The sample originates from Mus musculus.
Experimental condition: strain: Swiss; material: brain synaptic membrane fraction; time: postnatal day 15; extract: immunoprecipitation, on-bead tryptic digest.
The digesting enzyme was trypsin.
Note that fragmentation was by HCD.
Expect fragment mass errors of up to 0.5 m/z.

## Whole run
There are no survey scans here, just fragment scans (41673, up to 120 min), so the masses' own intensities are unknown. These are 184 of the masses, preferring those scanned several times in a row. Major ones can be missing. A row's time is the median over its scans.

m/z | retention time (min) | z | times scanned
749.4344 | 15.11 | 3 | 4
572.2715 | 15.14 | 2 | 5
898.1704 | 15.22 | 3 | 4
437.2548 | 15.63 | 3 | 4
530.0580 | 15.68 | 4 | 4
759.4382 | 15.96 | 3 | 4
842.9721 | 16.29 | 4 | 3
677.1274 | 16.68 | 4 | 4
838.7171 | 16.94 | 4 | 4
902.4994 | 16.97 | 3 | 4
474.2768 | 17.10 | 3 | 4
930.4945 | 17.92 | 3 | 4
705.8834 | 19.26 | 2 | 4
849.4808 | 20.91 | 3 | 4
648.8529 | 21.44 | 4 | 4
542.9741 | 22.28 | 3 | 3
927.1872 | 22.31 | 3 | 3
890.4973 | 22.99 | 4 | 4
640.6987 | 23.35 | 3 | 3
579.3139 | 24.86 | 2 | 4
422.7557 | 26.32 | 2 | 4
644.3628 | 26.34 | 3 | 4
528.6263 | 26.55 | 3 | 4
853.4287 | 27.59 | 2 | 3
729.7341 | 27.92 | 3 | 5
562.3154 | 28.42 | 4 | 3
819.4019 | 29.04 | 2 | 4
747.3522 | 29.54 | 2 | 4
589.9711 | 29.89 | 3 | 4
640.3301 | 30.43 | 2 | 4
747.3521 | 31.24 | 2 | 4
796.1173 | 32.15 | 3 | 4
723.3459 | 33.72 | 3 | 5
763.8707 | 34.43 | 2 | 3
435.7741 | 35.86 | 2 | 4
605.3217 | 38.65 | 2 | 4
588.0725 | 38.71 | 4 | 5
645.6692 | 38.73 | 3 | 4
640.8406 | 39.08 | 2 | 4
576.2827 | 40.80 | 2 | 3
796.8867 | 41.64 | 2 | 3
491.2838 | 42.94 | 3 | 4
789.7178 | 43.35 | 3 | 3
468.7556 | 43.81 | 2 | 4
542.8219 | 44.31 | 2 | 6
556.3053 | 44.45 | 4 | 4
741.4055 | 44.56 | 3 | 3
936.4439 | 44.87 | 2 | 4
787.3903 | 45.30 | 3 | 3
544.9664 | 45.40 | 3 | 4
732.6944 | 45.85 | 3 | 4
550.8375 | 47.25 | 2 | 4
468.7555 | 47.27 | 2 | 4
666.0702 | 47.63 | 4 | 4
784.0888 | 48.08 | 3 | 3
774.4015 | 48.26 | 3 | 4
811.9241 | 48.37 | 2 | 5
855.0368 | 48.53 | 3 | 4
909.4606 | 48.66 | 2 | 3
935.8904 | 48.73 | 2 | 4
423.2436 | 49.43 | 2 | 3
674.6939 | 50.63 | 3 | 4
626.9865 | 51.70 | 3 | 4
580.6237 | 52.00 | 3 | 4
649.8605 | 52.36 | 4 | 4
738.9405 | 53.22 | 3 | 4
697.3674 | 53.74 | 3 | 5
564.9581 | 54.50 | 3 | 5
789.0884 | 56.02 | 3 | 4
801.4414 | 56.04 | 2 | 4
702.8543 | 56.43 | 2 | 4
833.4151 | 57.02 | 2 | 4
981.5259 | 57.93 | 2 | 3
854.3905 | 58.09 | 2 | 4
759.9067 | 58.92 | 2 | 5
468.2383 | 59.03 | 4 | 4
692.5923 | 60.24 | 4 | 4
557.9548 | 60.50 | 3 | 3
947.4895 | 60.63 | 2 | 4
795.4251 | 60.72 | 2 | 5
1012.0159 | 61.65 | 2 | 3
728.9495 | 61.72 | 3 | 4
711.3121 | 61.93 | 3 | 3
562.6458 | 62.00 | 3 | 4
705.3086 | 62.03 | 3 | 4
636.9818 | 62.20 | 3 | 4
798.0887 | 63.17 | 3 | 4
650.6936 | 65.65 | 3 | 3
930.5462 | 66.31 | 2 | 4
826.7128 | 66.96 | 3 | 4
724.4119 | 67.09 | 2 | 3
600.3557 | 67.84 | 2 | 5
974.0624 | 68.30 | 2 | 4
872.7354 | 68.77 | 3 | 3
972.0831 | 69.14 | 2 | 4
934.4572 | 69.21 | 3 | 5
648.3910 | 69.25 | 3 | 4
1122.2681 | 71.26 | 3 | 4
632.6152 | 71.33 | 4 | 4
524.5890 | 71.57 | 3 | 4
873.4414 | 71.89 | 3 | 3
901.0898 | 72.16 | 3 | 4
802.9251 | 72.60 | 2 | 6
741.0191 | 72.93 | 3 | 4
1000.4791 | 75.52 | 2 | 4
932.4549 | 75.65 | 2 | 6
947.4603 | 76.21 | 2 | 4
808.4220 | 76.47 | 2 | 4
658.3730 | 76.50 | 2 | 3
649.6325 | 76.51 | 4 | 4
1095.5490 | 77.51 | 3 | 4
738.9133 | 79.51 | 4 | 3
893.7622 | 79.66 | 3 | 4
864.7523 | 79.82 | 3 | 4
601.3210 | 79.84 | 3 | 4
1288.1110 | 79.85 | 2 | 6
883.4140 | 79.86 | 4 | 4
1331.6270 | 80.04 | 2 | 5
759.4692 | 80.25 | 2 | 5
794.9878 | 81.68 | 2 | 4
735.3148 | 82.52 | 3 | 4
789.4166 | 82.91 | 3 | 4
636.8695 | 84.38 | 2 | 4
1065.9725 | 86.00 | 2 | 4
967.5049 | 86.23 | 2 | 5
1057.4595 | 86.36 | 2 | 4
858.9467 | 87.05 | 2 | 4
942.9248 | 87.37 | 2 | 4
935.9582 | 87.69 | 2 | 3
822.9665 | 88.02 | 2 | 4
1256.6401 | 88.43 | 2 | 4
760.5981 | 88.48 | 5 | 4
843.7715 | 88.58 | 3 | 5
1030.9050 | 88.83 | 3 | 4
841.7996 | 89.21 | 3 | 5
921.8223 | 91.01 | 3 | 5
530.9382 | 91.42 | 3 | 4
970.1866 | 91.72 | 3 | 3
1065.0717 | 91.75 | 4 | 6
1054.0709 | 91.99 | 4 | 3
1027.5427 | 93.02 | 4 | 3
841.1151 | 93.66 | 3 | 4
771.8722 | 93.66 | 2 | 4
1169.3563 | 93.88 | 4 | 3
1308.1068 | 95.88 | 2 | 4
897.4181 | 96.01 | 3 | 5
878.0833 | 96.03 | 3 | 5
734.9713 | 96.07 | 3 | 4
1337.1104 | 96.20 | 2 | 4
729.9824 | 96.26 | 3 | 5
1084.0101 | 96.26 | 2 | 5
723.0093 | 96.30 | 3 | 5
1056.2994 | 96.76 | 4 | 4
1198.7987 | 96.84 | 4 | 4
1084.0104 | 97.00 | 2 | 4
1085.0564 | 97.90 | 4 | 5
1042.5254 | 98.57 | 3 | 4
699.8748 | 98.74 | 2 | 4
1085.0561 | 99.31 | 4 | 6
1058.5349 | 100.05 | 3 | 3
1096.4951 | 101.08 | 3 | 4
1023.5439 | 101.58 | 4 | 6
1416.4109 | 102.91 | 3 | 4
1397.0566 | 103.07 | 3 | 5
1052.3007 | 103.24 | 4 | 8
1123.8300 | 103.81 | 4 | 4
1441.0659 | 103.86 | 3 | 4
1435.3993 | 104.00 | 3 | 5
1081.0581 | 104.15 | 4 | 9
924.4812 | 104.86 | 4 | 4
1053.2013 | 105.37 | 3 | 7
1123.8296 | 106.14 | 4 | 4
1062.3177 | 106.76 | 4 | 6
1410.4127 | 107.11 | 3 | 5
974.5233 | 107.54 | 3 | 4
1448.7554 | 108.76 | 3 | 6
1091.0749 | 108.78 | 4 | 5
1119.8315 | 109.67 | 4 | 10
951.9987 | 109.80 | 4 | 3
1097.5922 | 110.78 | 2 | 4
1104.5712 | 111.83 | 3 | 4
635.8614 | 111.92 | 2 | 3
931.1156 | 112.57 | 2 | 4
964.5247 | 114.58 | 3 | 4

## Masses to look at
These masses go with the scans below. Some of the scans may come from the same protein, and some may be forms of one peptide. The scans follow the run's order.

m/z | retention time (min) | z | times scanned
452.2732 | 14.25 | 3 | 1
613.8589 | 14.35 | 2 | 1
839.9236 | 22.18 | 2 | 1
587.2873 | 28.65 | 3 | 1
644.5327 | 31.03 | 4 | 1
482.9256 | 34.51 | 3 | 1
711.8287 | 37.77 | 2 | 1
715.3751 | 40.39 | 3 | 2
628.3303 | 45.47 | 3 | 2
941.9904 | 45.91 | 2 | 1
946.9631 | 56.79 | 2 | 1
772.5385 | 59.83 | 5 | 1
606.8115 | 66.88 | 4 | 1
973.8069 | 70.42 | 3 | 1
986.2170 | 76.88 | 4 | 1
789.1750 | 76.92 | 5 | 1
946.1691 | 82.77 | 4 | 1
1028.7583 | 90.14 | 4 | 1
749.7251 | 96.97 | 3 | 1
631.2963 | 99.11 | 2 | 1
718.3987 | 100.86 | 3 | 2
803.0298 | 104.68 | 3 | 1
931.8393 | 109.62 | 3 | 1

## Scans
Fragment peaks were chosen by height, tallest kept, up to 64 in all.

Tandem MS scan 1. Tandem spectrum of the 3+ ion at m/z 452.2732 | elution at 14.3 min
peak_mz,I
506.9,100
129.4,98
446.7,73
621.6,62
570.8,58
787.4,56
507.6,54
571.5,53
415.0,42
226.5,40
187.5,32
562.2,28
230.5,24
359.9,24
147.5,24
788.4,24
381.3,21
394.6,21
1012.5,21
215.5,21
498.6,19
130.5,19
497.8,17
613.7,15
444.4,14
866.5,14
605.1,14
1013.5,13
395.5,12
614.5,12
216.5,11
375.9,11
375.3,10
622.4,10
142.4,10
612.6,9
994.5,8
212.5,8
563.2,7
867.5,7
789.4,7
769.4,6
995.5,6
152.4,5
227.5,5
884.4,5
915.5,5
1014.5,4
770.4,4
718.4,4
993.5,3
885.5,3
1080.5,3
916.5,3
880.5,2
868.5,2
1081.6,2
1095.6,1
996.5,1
Ranking:
1. LTKPKPQAESKK 0.99
Protein: Pleiotrophin (Ptn, P63089)
Marked peaks: 506.9 y9²⁺; 446.7 precursor-H2O³⁺; 621.6 y11²⁺; 570.8 y10²⁺; 787.4 y7; 415.0 y11³⁺; 562.2 y5; 788.4 y7 isotope; 394.6 y7²⁺; 1012.5 y9; 497.8 b9²⁺ or y9-H2O²⁺; 605.1 b11²⁺; 1013.5 y9 isotope; 994.5 y9-H2O; 563.2 y5 isotope; 769.4 y7-H2O; 995.5 y9-H2O isotope; 915.5 y8; 993.5 b9; 1080.5 b10; 916.5 y8 isotope; 1081.6 b10 isotope

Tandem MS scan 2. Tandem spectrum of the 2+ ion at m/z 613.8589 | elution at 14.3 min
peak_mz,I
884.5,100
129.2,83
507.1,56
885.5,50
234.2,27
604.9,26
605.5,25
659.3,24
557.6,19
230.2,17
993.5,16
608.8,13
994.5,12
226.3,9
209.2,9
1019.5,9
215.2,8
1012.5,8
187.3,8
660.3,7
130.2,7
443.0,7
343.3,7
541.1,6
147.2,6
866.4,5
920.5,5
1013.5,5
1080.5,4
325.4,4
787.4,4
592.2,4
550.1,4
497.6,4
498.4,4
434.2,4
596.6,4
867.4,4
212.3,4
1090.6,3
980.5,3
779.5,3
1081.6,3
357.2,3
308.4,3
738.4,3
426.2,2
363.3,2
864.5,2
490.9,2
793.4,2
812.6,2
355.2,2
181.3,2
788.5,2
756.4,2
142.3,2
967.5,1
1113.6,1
Against scan 1, the neutral mass is about 128.09 Da lighter. Shared peaks include that scan's b9 and b10. Shifted by that mass, divided by the ion's charge: that scan's y5 to 434.2 (y4 here), y7 to 659.3 (y6 here), y8 to 787.4 (y7 here), y9 to 884.5 (y8 here), y9²⁺ to 443.0 (y8²⁺ here).
Ranking:
1. LTKPKPQAESK 0.99
Protein: Pleiotrophin (Ptn, P63089)
Marked peaks: 884.5 y8; 129.2 y1-H2O; 507.1 y9²⁺; 885.5 y8 isotope; 234.2 y2; 604.9 precursor-H2O²⁺; 659.3 y6; 557.6 y10²⁺; 993.5 b9; 994.5 b9 isotope; 215.2 b2; 1012.5 y9; 187.3 a2; 660.3 y6 isotope; 443.0 y8²⁺; 343.3 b3; 147.2 y1; 866.4 y8-H2O; 1013.5 y9 isotope; 1080.5 b10; 325.4 b3-H2O; 787.4 y7; 434.2 y4; 1081.6 b10 isotope; 363.3 y3; 864.5 b8; 793.4 b7; 788.5 y7 isotope

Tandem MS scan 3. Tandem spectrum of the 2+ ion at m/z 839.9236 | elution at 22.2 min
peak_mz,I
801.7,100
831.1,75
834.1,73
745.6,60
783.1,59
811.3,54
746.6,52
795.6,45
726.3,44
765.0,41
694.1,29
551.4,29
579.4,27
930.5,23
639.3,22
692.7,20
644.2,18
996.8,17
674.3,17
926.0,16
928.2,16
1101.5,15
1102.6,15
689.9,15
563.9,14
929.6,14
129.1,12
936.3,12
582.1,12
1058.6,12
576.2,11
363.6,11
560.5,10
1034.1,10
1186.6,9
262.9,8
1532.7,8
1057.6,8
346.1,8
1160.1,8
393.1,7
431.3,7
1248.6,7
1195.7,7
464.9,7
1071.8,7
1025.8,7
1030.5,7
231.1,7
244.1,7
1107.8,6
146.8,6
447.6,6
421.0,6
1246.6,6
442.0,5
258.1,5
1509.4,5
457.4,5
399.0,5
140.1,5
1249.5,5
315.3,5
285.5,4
Ranking:
1. FDETEQALANERKK 0.99
Protein: Probable ATP-dependent RNA helicase DDX46 (Ddx46, Q569Z5)
Marked peaks: 831.1 precursor-H2O²⁺; 745.6 y6; 674.3 y5; 1101.5 b10-H2O; 929.6 y8; 129.1 y1-H2O; 560.5 y4; 1186.6 y10; 262.9 b2; 1532.7 b13; 1057.6 y9; 431.3 y3; 1248.6 b11; 421.0 y7-H2O²⁺; 258.1 y2-NH3; 1249.5 b11 isotope

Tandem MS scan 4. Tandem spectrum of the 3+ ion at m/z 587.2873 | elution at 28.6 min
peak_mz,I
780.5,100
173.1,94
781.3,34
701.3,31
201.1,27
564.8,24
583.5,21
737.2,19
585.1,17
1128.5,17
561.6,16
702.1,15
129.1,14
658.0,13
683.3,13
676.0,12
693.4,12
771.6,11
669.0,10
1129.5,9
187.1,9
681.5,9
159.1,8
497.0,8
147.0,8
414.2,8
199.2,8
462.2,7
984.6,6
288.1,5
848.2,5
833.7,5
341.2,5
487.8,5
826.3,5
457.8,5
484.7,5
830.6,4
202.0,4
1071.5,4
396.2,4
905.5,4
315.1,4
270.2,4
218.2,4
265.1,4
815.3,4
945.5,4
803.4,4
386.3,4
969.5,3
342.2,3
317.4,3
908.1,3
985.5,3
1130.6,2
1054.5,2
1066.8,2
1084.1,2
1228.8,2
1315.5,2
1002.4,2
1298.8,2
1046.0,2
Ranking:
1. SISASSVGSSLQDHQEK 0.99
Protein: Centrosomal protein of 68 kDa (Cep68, Q8C0D9)
Marked peaks: 780.5 y15²⁺; 173.1 a2; 701.3 y13²⁺; 201.1 b2; 564.8 y10²⁺; 737.2 y14²⁺; 1128.5 y10; 129.1 y1-H2O; 658.0 y12²⁺; 771.6 y15-H2O²⁺; 1129.5 y10 isotope; 147.0 y1; 984.6 y8; 288.1 b3; 341.2 b4-H2O; 1071.5 y9; 270.2 b3-H2O; 386.3 y3-H2O; 985.5 y8 isotope; 1054.5 y9-NH3

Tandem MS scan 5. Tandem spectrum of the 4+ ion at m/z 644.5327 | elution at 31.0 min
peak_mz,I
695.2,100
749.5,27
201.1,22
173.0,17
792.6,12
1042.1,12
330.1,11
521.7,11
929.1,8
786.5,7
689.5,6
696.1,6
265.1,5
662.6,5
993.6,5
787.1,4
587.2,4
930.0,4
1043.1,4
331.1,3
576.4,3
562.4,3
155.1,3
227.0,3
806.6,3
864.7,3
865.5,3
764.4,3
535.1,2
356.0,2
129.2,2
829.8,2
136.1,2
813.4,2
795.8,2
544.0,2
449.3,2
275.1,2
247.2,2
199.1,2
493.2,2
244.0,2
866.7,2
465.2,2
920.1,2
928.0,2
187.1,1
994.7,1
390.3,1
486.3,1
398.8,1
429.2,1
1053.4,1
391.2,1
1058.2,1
Ranking:
1. AEEYPEEAEEREESTSGFDKSR 0.99
Protein: Thyroid hormone receptor-associated protein 3 (Thrap3, Q569Z6)
Marked peaks: 695.2 y18³⁺; 749.5 y19³⁺; 201.1 b2; 173.0 a2; 792.6 y20³⁺; 1042.1 y18²⁺; 330.1 b3; 929.1 y16²⁺; 993.6 y17²⁺; 864.7 y15²⁺; 764.4 y13²⁺

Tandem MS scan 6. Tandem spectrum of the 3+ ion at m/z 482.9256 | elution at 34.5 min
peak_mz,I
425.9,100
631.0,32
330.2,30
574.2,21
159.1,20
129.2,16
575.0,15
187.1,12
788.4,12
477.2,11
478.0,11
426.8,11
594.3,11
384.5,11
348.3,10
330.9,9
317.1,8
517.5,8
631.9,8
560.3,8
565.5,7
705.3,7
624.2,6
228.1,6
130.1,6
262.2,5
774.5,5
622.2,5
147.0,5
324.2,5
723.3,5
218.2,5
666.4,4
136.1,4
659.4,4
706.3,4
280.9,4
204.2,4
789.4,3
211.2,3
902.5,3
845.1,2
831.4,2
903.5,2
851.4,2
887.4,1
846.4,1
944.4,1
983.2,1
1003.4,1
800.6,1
Ranking:
1. N[Deamidated]AINMKDVKDLGK 0.99
Protein: Synaptotagmin-1 (Syt1, P46096)
Marked peaks: 631.0 y11²⁺; 330.2 y6²⁺; 574.2 y10²⁺; 159.1 a2 or y3²⁺; 129.2 y1-H2O; 187.1 b2; 788.4 b7; 477.2 precursor-H2O³⁺; 317.1 y3; 517.5 y9²⁺; 560.3 y5; 774.5 y7; 147.0 y1; 666.4 y12²⁺; 659.4 y6; 280.9 y5²⁺; 204.2 y2; 789.4 b7 isotope; 902.5 y8; 903.5 y8 isotope; 887.4 b8

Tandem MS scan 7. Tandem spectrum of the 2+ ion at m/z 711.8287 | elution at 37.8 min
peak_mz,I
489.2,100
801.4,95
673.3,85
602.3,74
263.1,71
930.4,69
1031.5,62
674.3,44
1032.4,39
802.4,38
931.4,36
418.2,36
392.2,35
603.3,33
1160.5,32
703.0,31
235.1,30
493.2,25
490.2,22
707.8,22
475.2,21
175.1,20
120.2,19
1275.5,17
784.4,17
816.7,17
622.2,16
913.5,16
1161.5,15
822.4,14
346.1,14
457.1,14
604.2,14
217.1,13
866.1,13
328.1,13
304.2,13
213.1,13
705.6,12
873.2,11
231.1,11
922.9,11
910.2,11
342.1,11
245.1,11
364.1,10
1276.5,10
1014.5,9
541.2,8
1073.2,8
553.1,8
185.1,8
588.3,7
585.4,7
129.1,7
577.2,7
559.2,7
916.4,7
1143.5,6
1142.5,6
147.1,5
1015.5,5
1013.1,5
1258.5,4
Relative to scan 3, the neutral mass is about 256.19 Da lighter. The peaks in common include scan 3's b2. Shifted by that mass: that scan's y3 to 175.1 (y1 here), y4 to 304.2 (y2 here), y5 to 418.2 (y3 here), y6 to 489.2 (y4 here), y8 to 673.3 (y6 here).
Ranking:
1. FDETEQALANER 0.99
Protein: Probable ATP-dependent RNA helicase DDX46 (Ddx46, Q569Z5)
Marked peaks: 489.2 y4; 801.4 y7; 673.3 y6; 602.3 y5; 263.1 b2; 930.4 y8; 1031.5 y9; 674.3 y6 isotope; 1032.4 y9 isotope; 802.4 y7 isotope; 931.4 y8 isotope; 418.2 y3; 392.2 b3; 603.3 y5 isotope; 1160.5 y10; 703.0 precursor-H2O²⁺; 235.1 a2; 493.2 b4; 490.2 y4 isotope; 475.2 b4-H2O; 175.1 y1; 1275.5 y11; 784.4 y7-NH3; 622.2 b5; 913.5 y8-NH3; 1161.5 y10 isotope; 304.2 y2; 245.1 b2-H2O; 364.1 a3; 1276.5 y11 isotope; 1014.5 y9-NH3; 585.4 y5-NH3; 916.4 b8-H2O; 1143.5 y10-NH3; 1142.5 y10-H2O; 1015.5 y9-NH3 isotope; 1258.5 y11-NH3

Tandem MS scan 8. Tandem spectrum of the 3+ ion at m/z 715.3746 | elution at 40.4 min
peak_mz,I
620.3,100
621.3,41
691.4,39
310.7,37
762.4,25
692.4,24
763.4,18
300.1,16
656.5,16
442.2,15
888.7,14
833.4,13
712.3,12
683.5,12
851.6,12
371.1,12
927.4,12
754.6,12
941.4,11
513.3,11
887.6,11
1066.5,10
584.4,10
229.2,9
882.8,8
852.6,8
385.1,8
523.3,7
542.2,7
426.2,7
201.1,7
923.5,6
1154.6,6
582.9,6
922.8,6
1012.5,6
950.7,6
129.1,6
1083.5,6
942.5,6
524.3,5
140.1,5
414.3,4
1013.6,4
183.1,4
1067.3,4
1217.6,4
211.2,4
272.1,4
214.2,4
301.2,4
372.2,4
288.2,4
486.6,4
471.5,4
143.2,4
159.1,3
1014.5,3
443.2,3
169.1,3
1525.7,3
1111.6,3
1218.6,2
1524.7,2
Ranking:
1. DLAAAAAQKSPSAEAAAPPPGPR 0.99
Protein: G protein-regulated inducer of neurite outgrowth 1 (Gprin1, Q3UNH4)
Marked peaks: 620.3 y6; 621.3 y6 isotope; 691.4 y7; 310.7 y6²⁺; 762.4 y8; 300.1 b3; 656.5 b14²⁺; 442.2 b5; 833.4 y9; 712.3 b8; 851.6 b19-NH3²⁺ or y18²⁺; 371.1 b4; 927.4 b10; 513.3 b6; 887.6 y19²⁺; 584.4 b7; 229.2 b2; 523.3 y5; 426.2 y4; 201.1 a2; 582.9 b13-H2O²⁺; 1217.6 y13; 372.2 b4 isotope; 443.2 b5 isotope; 1111.6 b12; 1218.6 y13 isotope; 1524.7 b17

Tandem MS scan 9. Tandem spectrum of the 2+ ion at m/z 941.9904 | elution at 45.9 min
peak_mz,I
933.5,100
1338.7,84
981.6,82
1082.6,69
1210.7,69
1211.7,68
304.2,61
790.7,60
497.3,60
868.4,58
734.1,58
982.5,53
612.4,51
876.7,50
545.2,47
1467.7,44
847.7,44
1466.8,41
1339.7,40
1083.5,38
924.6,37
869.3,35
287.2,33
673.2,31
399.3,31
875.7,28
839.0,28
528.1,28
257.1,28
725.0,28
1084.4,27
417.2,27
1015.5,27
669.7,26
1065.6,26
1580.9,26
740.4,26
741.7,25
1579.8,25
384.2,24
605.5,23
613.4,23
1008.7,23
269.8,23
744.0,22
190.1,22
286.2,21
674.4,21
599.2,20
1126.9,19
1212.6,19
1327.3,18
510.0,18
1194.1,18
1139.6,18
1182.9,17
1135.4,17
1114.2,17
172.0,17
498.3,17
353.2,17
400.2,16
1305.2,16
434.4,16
Ranking:
1. GRVAIDQQLTQQQLNGN 0.99
Protein: PHD finger protein 6 (Phf6, Q9D4J7)
Marked peaks: 1338.7 b12; 981.6 b9; 1082.6 b10; 1210.7 b11; 304.2 y3; 790.7 b14²⁺; 497.3 b5; 868.4 b8; 734.1 b13²⁺; 982.5 b9 isotope; 612.4 b6; 545.2 y5; 1467.7 b13 isotope; 847.7 b15²⁺; 1466.8 b13; 1339.7 b12 isotope; 1083.5 b10 isotope; 869.3 b8 isotope; 673.2 y6; 417.2 y4; 1015.5 y9; 1065.6 b10-NH3; 1580.9 b14 isotope; 740.4 b7; 1579.8 b14; 384.2 b4; 613.4 b6 isotope; 190.1 y2; 286.2 y3-H2O; 172.0 y2-H2O; 498.3 b5 isotope

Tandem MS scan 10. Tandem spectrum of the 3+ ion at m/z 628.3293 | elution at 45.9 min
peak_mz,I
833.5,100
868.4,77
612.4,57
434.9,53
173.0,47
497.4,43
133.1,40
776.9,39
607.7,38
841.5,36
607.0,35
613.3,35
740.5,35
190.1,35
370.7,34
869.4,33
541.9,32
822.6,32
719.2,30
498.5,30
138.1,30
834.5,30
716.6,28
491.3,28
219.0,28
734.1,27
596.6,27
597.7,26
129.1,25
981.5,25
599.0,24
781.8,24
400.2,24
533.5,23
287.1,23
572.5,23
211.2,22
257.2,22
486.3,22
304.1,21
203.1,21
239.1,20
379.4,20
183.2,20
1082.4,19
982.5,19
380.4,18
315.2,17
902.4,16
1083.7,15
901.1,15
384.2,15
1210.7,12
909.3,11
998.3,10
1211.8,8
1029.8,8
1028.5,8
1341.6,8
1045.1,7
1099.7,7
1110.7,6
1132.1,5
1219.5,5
Same neutral mass as scan 9, at another charge and at about the same time. Recurring here: scan 9's b6, b7, b8, b9, b11, b13²⁺, y2 and y3.
Ranking:
1. GRVAIDQQLTQQQLNGN 0.99
Protein: PHD finger protein 6 (Phf6, Q9D4J7)
Marked peaks: 868.4 b8; 612.4 b6; 434.9 b8²⁺; 497.4 b5; 133.1 y1; 740.5 b7; 190.1 y2; 370.7 b7²⁺; 869.4 b8 isotope; 541.9 b10²⁺; 491.3 b9²⁺; 734.1 b13²⁺; 981.5 b9; 400.2 y4-NH3; 287.1 y3-NH3; 304.1 y3; 982.5 b9 isotope; 902.4 y8; 384.2 b4; 1210.7 b11; 1211.8 b11 isotope

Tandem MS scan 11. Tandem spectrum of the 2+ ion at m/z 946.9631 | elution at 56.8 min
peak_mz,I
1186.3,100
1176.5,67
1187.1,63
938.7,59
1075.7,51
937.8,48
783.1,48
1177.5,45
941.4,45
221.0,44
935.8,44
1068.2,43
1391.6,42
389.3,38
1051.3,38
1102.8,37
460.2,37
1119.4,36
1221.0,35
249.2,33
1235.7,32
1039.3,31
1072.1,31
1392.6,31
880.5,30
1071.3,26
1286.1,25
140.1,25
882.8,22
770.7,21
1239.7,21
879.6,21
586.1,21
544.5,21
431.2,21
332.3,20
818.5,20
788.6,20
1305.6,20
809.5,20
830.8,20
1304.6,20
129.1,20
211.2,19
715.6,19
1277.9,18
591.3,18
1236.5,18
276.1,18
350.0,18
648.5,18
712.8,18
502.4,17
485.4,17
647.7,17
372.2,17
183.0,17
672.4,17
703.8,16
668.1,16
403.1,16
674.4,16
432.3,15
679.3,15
Ranking:
1. QFIISQGPNTSEMPTSR 0.99
Protein: Melanoma-associated antigen E1 (Magee1, Q6PCZ4)
Marked peaks: 1176.5 y11; 937.8 precursor-H2O²⁺; 1177.5 y11 isotope; 1391.6 y13; 389.3 b3; 460.2 y4; 1119.4 y10; 1392.6 y13 isotope; 882.8 y16²⁺; 1305.6 y12 isotope; 809.5 y15²⁺; 1304.6 y12; 591.3 y5; 276.1 b2; 502.4 b4; 372.2 b3-NH3

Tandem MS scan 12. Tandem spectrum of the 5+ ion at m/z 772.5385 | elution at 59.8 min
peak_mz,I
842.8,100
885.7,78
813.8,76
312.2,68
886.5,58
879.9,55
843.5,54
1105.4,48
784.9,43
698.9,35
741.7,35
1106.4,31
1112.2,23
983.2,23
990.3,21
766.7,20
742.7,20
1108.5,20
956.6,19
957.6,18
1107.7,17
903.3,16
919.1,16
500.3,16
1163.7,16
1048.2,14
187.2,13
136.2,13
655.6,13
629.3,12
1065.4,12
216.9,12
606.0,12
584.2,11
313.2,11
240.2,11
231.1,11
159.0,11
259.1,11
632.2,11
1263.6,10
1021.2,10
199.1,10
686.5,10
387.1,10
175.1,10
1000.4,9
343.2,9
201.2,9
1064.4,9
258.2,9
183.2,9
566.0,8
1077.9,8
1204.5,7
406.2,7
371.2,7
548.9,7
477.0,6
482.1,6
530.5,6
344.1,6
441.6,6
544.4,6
Ranking:
1. VSALEEDMDDVESSEEEEEEDEKLERVPSPDHR 0.99
Protein: Pre-mRNA-splicing factor 38A (Prpf38a, Q4FK66)
Marked peaks: 842.8 y21³⁺; 885.7 y22³⁺; 813.8 y20³⁺; 312.2 y2; 1105.4 b10; 784.9 y19³⁺; 698.9 y17³⁺; 741.7 y18³⁺; 1106.4 b10 isotope; 1112.2 y18²⁺; 983.2 y16²⁺; 990.3 b9; 500.3 b5; 1163.7 y29³⁺; 187.2 b2; 629.3 b6; 240.2 b3-H2O; 159.0 a2; 1263.6 y21²⁺ or b22²⁺; 175.1 y1; 343.2 a4; 258.2 b3; 1204.5 b11; 371.2 b4

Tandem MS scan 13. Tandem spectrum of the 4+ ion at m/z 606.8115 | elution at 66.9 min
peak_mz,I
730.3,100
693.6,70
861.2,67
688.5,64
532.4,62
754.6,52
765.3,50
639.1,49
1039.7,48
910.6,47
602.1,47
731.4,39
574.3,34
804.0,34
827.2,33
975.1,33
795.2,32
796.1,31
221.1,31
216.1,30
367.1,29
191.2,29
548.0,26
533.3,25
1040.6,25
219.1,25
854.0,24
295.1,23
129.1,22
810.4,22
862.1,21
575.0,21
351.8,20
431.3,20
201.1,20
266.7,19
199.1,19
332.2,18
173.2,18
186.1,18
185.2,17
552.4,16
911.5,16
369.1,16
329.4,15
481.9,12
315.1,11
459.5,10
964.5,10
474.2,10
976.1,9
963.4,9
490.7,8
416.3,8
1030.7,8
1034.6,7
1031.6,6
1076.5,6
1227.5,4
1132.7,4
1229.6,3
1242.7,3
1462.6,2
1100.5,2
Ranking:
1. MSQEEVNVFRLEMEGITVKGK 0.99
Protein: Probable ATP-dependent RNA helicase DDX46 (Ddx46, Q569Z5)
Marked peaks: 693.6 y18³⁺; 861.2 y15²⁺; 532.4 y5; 754.6 y13²⁺; 765.3 y20³⁺; 1039.7 y18²⁺; 910.6 y16²⁺; 804.0 y14²⁺; 975.1 y17²⁺; 216.1 y4²⁺; 191.2 a2; 533.3 y5 isotope; 219.1 b2; 129.1 y1-H2O; 351.8 y7²⁺; 431.3 y4; 201.1 b2-H2O; 266.7 y5²⁺; 332.2 y3; 186.1 y2-H2O; 481.9 y9²⁺; 416.3 y8²⁺; 1030.7 y18-H2O²⁺; 1462.6 b12

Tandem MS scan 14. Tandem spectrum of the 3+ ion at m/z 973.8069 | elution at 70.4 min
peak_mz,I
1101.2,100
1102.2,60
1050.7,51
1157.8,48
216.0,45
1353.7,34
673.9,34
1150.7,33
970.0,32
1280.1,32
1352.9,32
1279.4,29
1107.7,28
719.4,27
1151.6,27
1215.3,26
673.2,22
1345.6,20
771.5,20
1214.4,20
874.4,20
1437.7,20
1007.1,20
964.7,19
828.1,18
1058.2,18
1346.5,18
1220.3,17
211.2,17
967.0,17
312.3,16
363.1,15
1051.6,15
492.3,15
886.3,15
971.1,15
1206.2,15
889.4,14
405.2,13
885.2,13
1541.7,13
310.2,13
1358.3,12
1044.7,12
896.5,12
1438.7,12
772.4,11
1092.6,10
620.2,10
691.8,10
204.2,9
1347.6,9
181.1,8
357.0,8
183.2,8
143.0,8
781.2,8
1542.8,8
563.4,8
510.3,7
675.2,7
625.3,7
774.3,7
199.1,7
Ranking:
1. SQFEQVTSNEDLPVPMENPYKEPLK 0.99
Protein: Small ribosomal subunit protein bS18m (Mrps18c, Q8R2L5)
Marked peaks: 1101.2 y19²⁺; 1050.7 y18²⁺; 216.0 b2; 1150.7 y20²⁺; 1352.9 y23²⁺; 1279.4 y22²⁺; 719.4 b6; 673.2 y11²⁺; 1345.6 y11; 771.5 y13²⁺; 1214.4 y21²⁺; 874.4 y7; 1007.1 y17²⁺; 828.1 y14²⁺; 1346.5 y11 isotope; 363.1 b3; 492.3 b4; 889.4 b8-H2O; 885.2 y15²⁺; 1541.7 y13; 620.2 b5; 357.0 y3; 1542.8 y13 isotope; 625.3 y10²⁺; 199.1 b2-NH3

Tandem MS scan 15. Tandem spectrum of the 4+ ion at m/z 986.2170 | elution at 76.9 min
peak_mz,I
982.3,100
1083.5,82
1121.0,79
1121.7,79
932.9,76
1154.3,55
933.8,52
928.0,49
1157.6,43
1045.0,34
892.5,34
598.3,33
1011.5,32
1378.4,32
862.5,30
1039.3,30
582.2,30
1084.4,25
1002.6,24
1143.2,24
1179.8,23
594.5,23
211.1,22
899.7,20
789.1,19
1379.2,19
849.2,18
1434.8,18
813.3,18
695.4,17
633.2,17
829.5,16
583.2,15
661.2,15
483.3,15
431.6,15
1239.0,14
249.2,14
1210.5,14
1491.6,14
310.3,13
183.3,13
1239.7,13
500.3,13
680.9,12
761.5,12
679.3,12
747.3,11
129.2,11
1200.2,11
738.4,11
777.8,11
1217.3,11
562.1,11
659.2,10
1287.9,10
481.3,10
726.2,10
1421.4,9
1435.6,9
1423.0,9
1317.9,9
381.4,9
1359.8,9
Ranking:
1. TDEHVIDQGDDGDNFYVIERGTYDILVTKDNQTR 0.90
Protein: cAMP-dependent protein kinase type II-alpha regulatory subunit (Prkar2a, P12367)
Marked peaks: 1083.5 y28³⁺; 1121.0 y29³⁺; 1154.3 y30³⁺; 1045.0 y27³⁺; 1011.5 y17²⁺; 1378.4 b24²⁺; 862.5 y7; 582.2 b5; 1002.6 y17-H2O²⁺ or y26³⁺; 594.5 y10²⁺; 849.2 y21³⁺; 1434.8 b25²⁺; 695.4 b6; 633.2 y5; 583.2 b5 isotope; 483.3 b4; 1239.0 b22²⁺; 1491.6 b26²⁺; 500.3 y4-H2O; 761.5 y6; 481.3 y8²⁺; 381.4 y6²⁺

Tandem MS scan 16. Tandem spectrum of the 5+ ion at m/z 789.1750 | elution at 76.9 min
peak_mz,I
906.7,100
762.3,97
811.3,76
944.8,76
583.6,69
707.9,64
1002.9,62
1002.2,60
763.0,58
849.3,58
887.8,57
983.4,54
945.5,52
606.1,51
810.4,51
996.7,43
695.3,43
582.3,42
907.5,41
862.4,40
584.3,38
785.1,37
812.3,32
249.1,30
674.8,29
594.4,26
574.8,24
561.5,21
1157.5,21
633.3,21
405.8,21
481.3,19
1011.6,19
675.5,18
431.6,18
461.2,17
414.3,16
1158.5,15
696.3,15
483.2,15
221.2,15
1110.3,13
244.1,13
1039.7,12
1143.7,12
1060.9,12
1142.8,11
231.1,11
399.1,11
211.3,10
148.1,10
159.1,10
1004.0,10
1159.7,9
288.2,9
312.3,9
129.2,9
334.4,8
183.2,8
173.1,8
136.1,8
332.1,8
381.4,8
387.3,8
The same neutral mass as scan 15, at another charge and at about the same time. Shared peaks include that scan's b6, y5, y6²⁺, y7, y8²⁺, y10²⁺, y17²⁺ and y21³⁺.
Ranking:
1. TDEHVIDQGDDGDNFYVIERGTYDILVTKDNQTR 0.99
Protein: cAMP-dependent protein kinase type II-alpha regulatory subunit (Prkar2a, P12367)
Marked peaks: 906.7 y23³⁺; 762.3 y19³⁺; 811.3 y20³⁺; 944.8 y24³⁺; 707.9 y18³⁺; 1002.2 y26³⁺; 849.3 y21³⁺; 887.8 y22³⁺; 983.4 y25³⁺; 810.4 b7; 695.3 b6; 582.3 b5; 862.4 y7; 674.8 y17³⁺; 594.4 y10²⁺; 633.3 y5; 405.8 b7²⁺; 481.3 y8²⁺; 1011.6 y17²⁺; 696.3 b6 isotope; 483.2 b4; 1110.3 b10; 1142.8 y19²⁺; 136.1 imm(Y); 381.4 y6²⁺; 387.3 y3-NH3

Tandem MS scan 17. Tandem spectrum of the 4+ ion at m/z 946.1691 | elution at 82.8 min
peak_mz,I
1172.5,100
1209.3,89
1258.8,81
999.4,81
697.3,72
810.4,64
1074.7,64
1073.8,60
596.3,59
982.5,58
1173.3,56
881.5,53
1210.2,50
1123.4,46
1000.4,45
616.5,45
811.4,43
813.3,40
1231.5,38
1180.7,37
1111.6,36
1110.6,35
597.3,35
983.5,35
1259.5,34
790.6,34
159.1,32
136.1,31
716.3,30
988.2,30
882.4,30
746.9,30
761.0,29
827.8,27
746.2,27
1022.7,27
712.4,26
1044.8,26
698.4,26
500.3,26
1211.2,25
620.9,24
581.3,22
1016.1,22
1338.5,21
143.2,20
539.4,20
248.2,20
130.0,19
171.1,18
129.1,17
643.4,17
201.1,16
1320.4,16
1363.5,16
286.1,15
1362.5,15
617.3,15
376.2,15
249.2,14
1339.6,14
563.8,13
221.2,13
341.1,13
Ranking:
1. KGELMENDQDAMEYSSEEEEVDLQTALTGYQTK 0.90
Protein: Probable ATP-dependent RNA helicase DDX46 (Ddx46, Q569Z5)
Marked peaks: 697.3 y6; 810.4 y7; 596.3 y5; 982.5 y9; 881.5 y8; 616.5 b11²⁺; 811.4 y7 isotope; 1231.5 b11; 1110.6 y10; 983.5 y9 isotope; 136.1 imm(Y); 882.4 y8 isotope; 827.8 b14²⁺; 746.2 b13²⁺; 698.4 y6 isotope; 539.4 y4; 248.2 y2; 130.0 y1-NH3; 129.1 y1-H2O; 1363.5 b12 isotope; 1362.5 b12; 376.2 y3

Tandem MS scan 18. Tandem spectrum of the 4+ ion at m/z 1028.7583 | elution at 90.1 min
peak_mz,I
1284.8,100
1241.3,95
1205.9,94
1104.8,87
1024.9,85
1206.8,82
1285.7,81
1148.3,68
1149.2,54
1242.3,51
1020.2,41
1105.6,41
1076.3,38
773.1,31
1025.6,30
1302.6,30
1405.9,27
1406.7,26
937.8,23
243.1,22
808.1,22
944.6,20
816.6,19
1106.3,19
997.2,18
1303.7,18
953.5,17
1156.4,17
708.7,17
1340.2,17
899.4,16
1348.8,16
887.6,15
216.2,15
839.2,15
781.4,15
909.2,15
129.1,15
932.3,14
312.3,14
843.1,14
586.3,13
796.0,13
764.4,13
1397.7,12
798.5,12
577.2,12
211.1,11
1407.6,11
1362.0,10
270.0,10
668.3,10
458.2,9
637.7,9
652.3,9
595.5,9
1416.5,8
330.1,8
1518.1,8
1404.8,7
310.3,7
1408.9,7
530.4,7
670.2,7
Ranking:
1. LESKPSNGDSSSINQSADSGGTDNFVLISQLKEEVMSLK 0.90
Protein: Protein FAM76B (Fam76b, Q80XP8)
Marked peaks: 1284.8 y24²⁺; 1241.3 y23²⁺; 1205.9 y22²⁺; 1104.8 y20²⁺; 1148.3 y21²⁺; 1076.3 y19²⁺; 773.1 b15²⁺; 1302.6 b13; 1405.9 y26²⁺; 937.8 y26³⁺; 243.1 b2; 816.6 b16²⁺; 997.2 y17²⁺; 1303.7 b13 isotope; 708.7 b14²⁺; 1348.8 y25²⁺; 129.1 y1-H2O; 577.2 y5; 458.2 b4; 652.3 b13²⁺; 595.5 b12²⁺; 1416.5 b14; 330.1 b3; 1404.8 y12

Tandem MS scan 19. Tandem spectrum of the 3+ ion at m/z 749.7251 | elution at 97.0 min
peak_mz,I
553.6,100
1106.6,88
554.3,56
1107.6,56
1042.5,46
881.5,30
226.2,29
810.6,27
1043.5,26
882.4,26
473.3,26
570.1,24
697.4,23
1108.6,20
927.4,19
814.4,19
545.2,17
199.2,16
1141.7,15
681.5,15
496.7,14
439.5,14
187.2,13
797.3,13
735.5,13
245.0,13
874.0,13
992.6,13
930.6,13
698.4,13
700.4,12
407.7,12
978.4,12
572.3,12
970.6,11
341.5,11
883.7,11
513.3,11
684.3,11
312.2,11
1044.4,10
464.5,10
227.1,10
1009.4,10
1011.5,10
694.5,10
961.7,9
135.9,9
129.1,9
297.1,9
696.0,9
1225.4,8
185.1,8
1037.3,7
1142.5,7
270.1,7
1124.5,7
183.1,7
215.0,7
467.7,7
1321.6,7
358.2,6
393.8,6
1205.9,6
Ranking:
1. ILDGGNPFLDVPQALNATTYK 0.99
Protein: PH and SEC7 domain-containing protein 2 (Psd2, Q6P1I6)
Marked peaks: 553.6 y10²⁺; 1106.6 y10; 1107.6 y10 isotope; 1042.5 b10; 881.5 y8; 1043.5 b10 isotope; 570.1 b6; 697.4 y6; 927.4 b9; 814.4 b8; 199.2 a2; 1141.7 b11; 797.3 b8-NH3; 698.4 y6 isotope; 684.3 b13²⁺; 129.1 y1-H2O; 1142.5 b11 isotope; 1124.5 b11-NH3

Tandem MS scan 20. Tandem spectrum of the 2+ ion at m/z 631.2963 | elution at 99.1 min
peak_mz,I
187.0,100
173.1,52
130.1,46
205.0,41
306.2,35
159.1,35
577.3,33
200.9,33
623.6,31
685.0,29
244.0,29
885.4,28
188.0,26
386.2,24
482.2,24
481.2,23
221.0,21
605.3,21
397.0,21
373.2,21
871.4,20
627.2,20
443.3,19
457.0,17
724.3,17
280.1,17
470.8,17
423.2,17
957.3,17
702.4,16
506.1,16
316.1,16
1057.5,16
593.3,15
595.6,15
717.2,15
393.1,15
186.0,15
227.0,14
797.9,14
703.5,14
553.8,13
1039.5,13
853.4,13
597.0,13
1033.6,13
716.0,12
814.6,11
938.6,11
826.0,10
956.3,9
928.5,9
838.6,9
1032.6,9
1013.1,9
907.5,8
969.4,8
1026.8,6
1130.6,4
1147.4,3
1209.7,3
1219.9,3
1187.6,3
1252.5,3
Ranking:
1. SLGQLWEGWEG 0.99
Protein: Extracellular sulfatase Sulf-2 (Sulf2, Q8CFG0)
Marked peaks: 173.1 a2; 205.0 y2; 159.1 imm(W); 577.3 y5; 200.9 b2; 386.2 b4; 482.2 b5-NH3; 481.2 b5-H2O; 373.2 y3-H2O; 871.4 b8; 1057.5 b9; 1039.5 b9-H2O; 853.4 b8-H2O

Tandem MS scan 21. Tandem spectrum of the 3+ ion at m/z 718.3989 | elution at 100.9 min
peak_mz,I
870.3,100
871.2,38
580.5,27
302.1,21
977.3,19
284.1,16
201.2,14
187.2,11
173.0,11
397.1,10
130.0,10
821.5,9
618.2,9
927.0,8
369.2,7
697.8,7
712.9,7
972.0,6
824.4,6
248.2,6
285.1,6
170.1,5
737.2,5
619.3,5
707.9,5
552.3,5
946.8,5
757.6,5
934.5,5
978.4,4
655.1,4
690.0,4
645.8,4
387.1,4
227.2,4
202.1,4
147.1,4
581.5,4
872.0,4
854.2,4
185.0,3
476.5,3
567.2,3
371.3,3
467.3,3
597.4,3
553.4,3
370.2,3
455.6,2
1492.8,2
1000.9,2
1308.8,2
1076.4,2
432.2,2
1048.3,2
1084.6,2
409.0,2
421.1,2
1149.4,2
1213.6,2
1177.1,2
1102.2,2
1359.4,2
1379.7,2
Ranking:
1. AETLPEVEAELAQRIAALTK 0.99
Protein: Liprin-alpha-2 (Ppfia2, Q8BSS9)
Marked peaks: 870.3 y16²⁺; 580.5 y16³⁺; 302.1 b3; 977.3 y18²⁺; 284.1 b3-H2O; 201.2 b2; 173.0 a2; 397.1 b4-H2O; 130.0 y1-NH3; 821.5 y15²⁺; 618.2 y17³⁺ or b12-H2O²⁺; 927.0 y17²⁺; 248.2 y2; 147.1 y1; 432.2 y4; 1084.6 y10

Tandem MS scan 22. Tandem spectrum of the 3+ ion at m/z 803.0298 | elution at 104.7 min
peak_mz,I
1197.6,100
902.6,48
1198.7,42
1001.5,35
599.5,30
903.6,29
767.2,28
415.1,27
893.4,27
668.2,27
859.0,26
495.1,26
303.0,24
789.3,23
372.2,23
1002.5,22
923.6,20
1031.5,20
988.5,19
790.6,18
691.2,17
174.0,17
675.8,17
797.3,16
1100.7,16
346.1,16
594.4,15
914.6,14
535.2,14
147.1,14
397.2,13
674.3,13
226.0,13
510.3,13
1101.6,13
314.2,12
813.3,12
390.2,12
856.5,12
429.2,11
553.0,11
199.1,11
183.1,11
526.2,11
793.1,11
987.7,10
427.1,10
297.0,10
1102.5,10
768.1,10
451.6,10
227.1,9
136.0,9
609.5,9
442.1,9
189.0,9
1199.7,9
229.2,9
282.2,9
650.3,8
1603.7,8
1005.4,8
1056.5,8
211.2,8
Ranking:
1. [Acetyl]-SDTSEEIPNFEEMFASRFTK 0.90
Protein: RNA guanine-N7 methyltransferase activating subunit (Ramac, Q9CQY2)
Marked peaks: 415.1 b4-H2O; 859.0 y14²⁺; 923.6 y15²⁺; 1031.5 y17²⁺; 691.2 b6; 797.3 precursor-H2O³⁺; 346.1 b3; 914.6 y15-H2O²⁺; 147.1 y1; 856.5 y7; 987.7 y8 or y16²⁺; 1603.7 y13

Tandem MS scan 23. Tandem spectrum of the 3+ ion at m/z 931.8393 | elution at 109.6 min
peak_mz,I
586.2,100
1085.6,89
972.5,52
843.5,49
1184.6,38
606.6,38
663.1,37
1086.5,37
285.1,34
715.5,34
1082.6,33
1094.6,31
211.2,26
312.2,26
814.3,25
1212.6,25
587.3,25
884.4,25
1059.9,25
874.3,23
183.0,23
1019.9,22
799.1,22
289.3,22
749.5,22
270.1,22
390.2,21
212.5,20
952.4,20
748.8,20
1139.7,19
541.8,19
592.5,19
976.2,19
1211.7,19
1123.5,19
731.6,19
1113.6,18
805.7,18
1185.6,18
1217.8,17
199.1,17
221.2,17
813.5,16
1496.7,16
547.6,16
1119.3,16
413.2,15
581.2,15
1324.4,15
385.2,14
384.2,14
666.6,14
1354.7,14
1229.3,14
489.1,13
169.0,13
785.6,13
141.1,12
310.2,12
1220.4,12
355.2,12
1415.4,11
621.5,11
Ranking:
1. NGIVQTGELTVVLDGLVIEQEPVTNR 0.99
Protein: NEDD4-like E3 ubiquitin-protein ligase WWP1 (Wwp1, Q8BZZ3)
Marked peaks: 586.2 y5; 1085.6 y9; 972.5 y8; 843.5 y7; 1184.6 y10; 606.6 b12²⁺; 663.1 b13²⁺; 1086.5 y9 isotope; 285.1 b3; 715.5 y6; 1094.6 b11-H2O; 587.3 y5 isotope; 289.3 y2; 390.2 y3; 748.8 b15²⁺; 976.2 b19²⁺; 1211.7 b12; 805.7 b16²⁺; 1185.6 y10 isotope; 1496.7 b15; 384.2 b4; 1354.7 y12; 489.1 y4

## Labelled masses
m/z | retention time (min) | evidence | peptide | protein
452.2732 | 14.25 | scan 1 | LTKPKPQAESKK | Ptn
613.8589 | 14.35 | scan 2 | LTKPKPQAESK | Ptn
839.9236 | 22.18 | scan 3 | FDETEQALANERKK | Ddx46
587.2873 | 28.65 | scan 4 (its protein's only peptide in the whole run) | SISASSVGSSLQDHQEK | Cep68 (rests on one peptide)
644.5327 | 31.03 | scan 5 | AEEYPEEAEEREESTSGFDKSR | Thrap3
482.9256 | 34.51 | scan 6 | N[Deamidated]AINMKDVKDLGK | Syt1
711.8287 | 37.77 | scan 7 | FDETEQALANER | Ddx46
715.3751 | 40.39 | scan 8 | DLAAAAAQKSPSAEAAAPPPGPR | Gprin1
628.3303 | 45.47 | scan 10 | GRVAIDQQLTQQQLNGN | Phf6
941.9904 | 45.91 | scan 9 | GRVAIDQQLTQQQLNGN | Phf6
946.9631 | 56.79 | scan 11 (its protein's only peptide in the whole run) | QFIISQGPNTSEMPTSR | Magee1 (rests on one peptide)
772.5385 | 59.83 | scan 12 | VSALEEDMDDVESSEEEEEEDEKLERVPSPDHR | Prpf38a
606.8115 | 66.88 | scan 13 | MSQEEVNVFRLEMEGITVKGK | Ddx46
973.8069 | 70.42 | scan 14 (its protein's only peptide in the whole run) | SQFEQVTSNEDLPVPMENPYKEPLK | Mrps18c (rests on one peptide)
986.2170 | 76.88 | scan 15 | TDEHVIDQGDDGDNFYVIERGTYDILVTKDNQTR | Prkar2a
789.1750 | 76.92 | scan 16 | TDEHVIDQGDDGDNFYVIERGTYDILVTKDNQTR | Prkar2a
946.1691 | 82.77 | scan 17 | KGELMENDQDAMEYSSEEEEVDLQTALTGYQTK | Ddx46
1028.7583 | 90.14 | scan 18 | LESKPSNGDSSSINQSADSGGTDNFVLISQLKEEVMSLK | Fam76b
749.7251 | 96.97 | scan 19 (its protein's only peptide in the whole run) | ILDGGNPFLDVPQALNATTYK | Psd2 (rests on one peptide)
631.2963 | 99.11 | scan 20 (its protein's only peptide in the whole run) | SLGQLWEGWEG | Sulf2 (rests on one peptide)
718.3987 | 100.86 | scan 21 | AETLPEVEAELAQRIAALTK | Ppfia2
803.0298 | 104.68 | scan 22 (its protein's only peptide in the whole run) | [Acetyl]-SDTSEEIPNFEEMFASRFTK | Ramac (rests on one peptide)
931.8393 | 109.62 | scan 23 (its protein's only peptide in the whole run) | NGIVQTGELTVVLDGLVIEQEPVTNR | Wwp1 (rests on one peptide)

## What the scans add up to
- Scans 1 and 2: 2 peptides of Pleiotrophin (Ptn, P63089). These scans cover residues 144-155 of its 168 residues.
- Scans 3, 7, 13 and 17: 4 peptides of Probable ATP-dependent RNA helicase DDX46 (Ddx46, Q569Z5). These scans cover residues 281-313, 345-365 and 780-793 of its 1032 residues.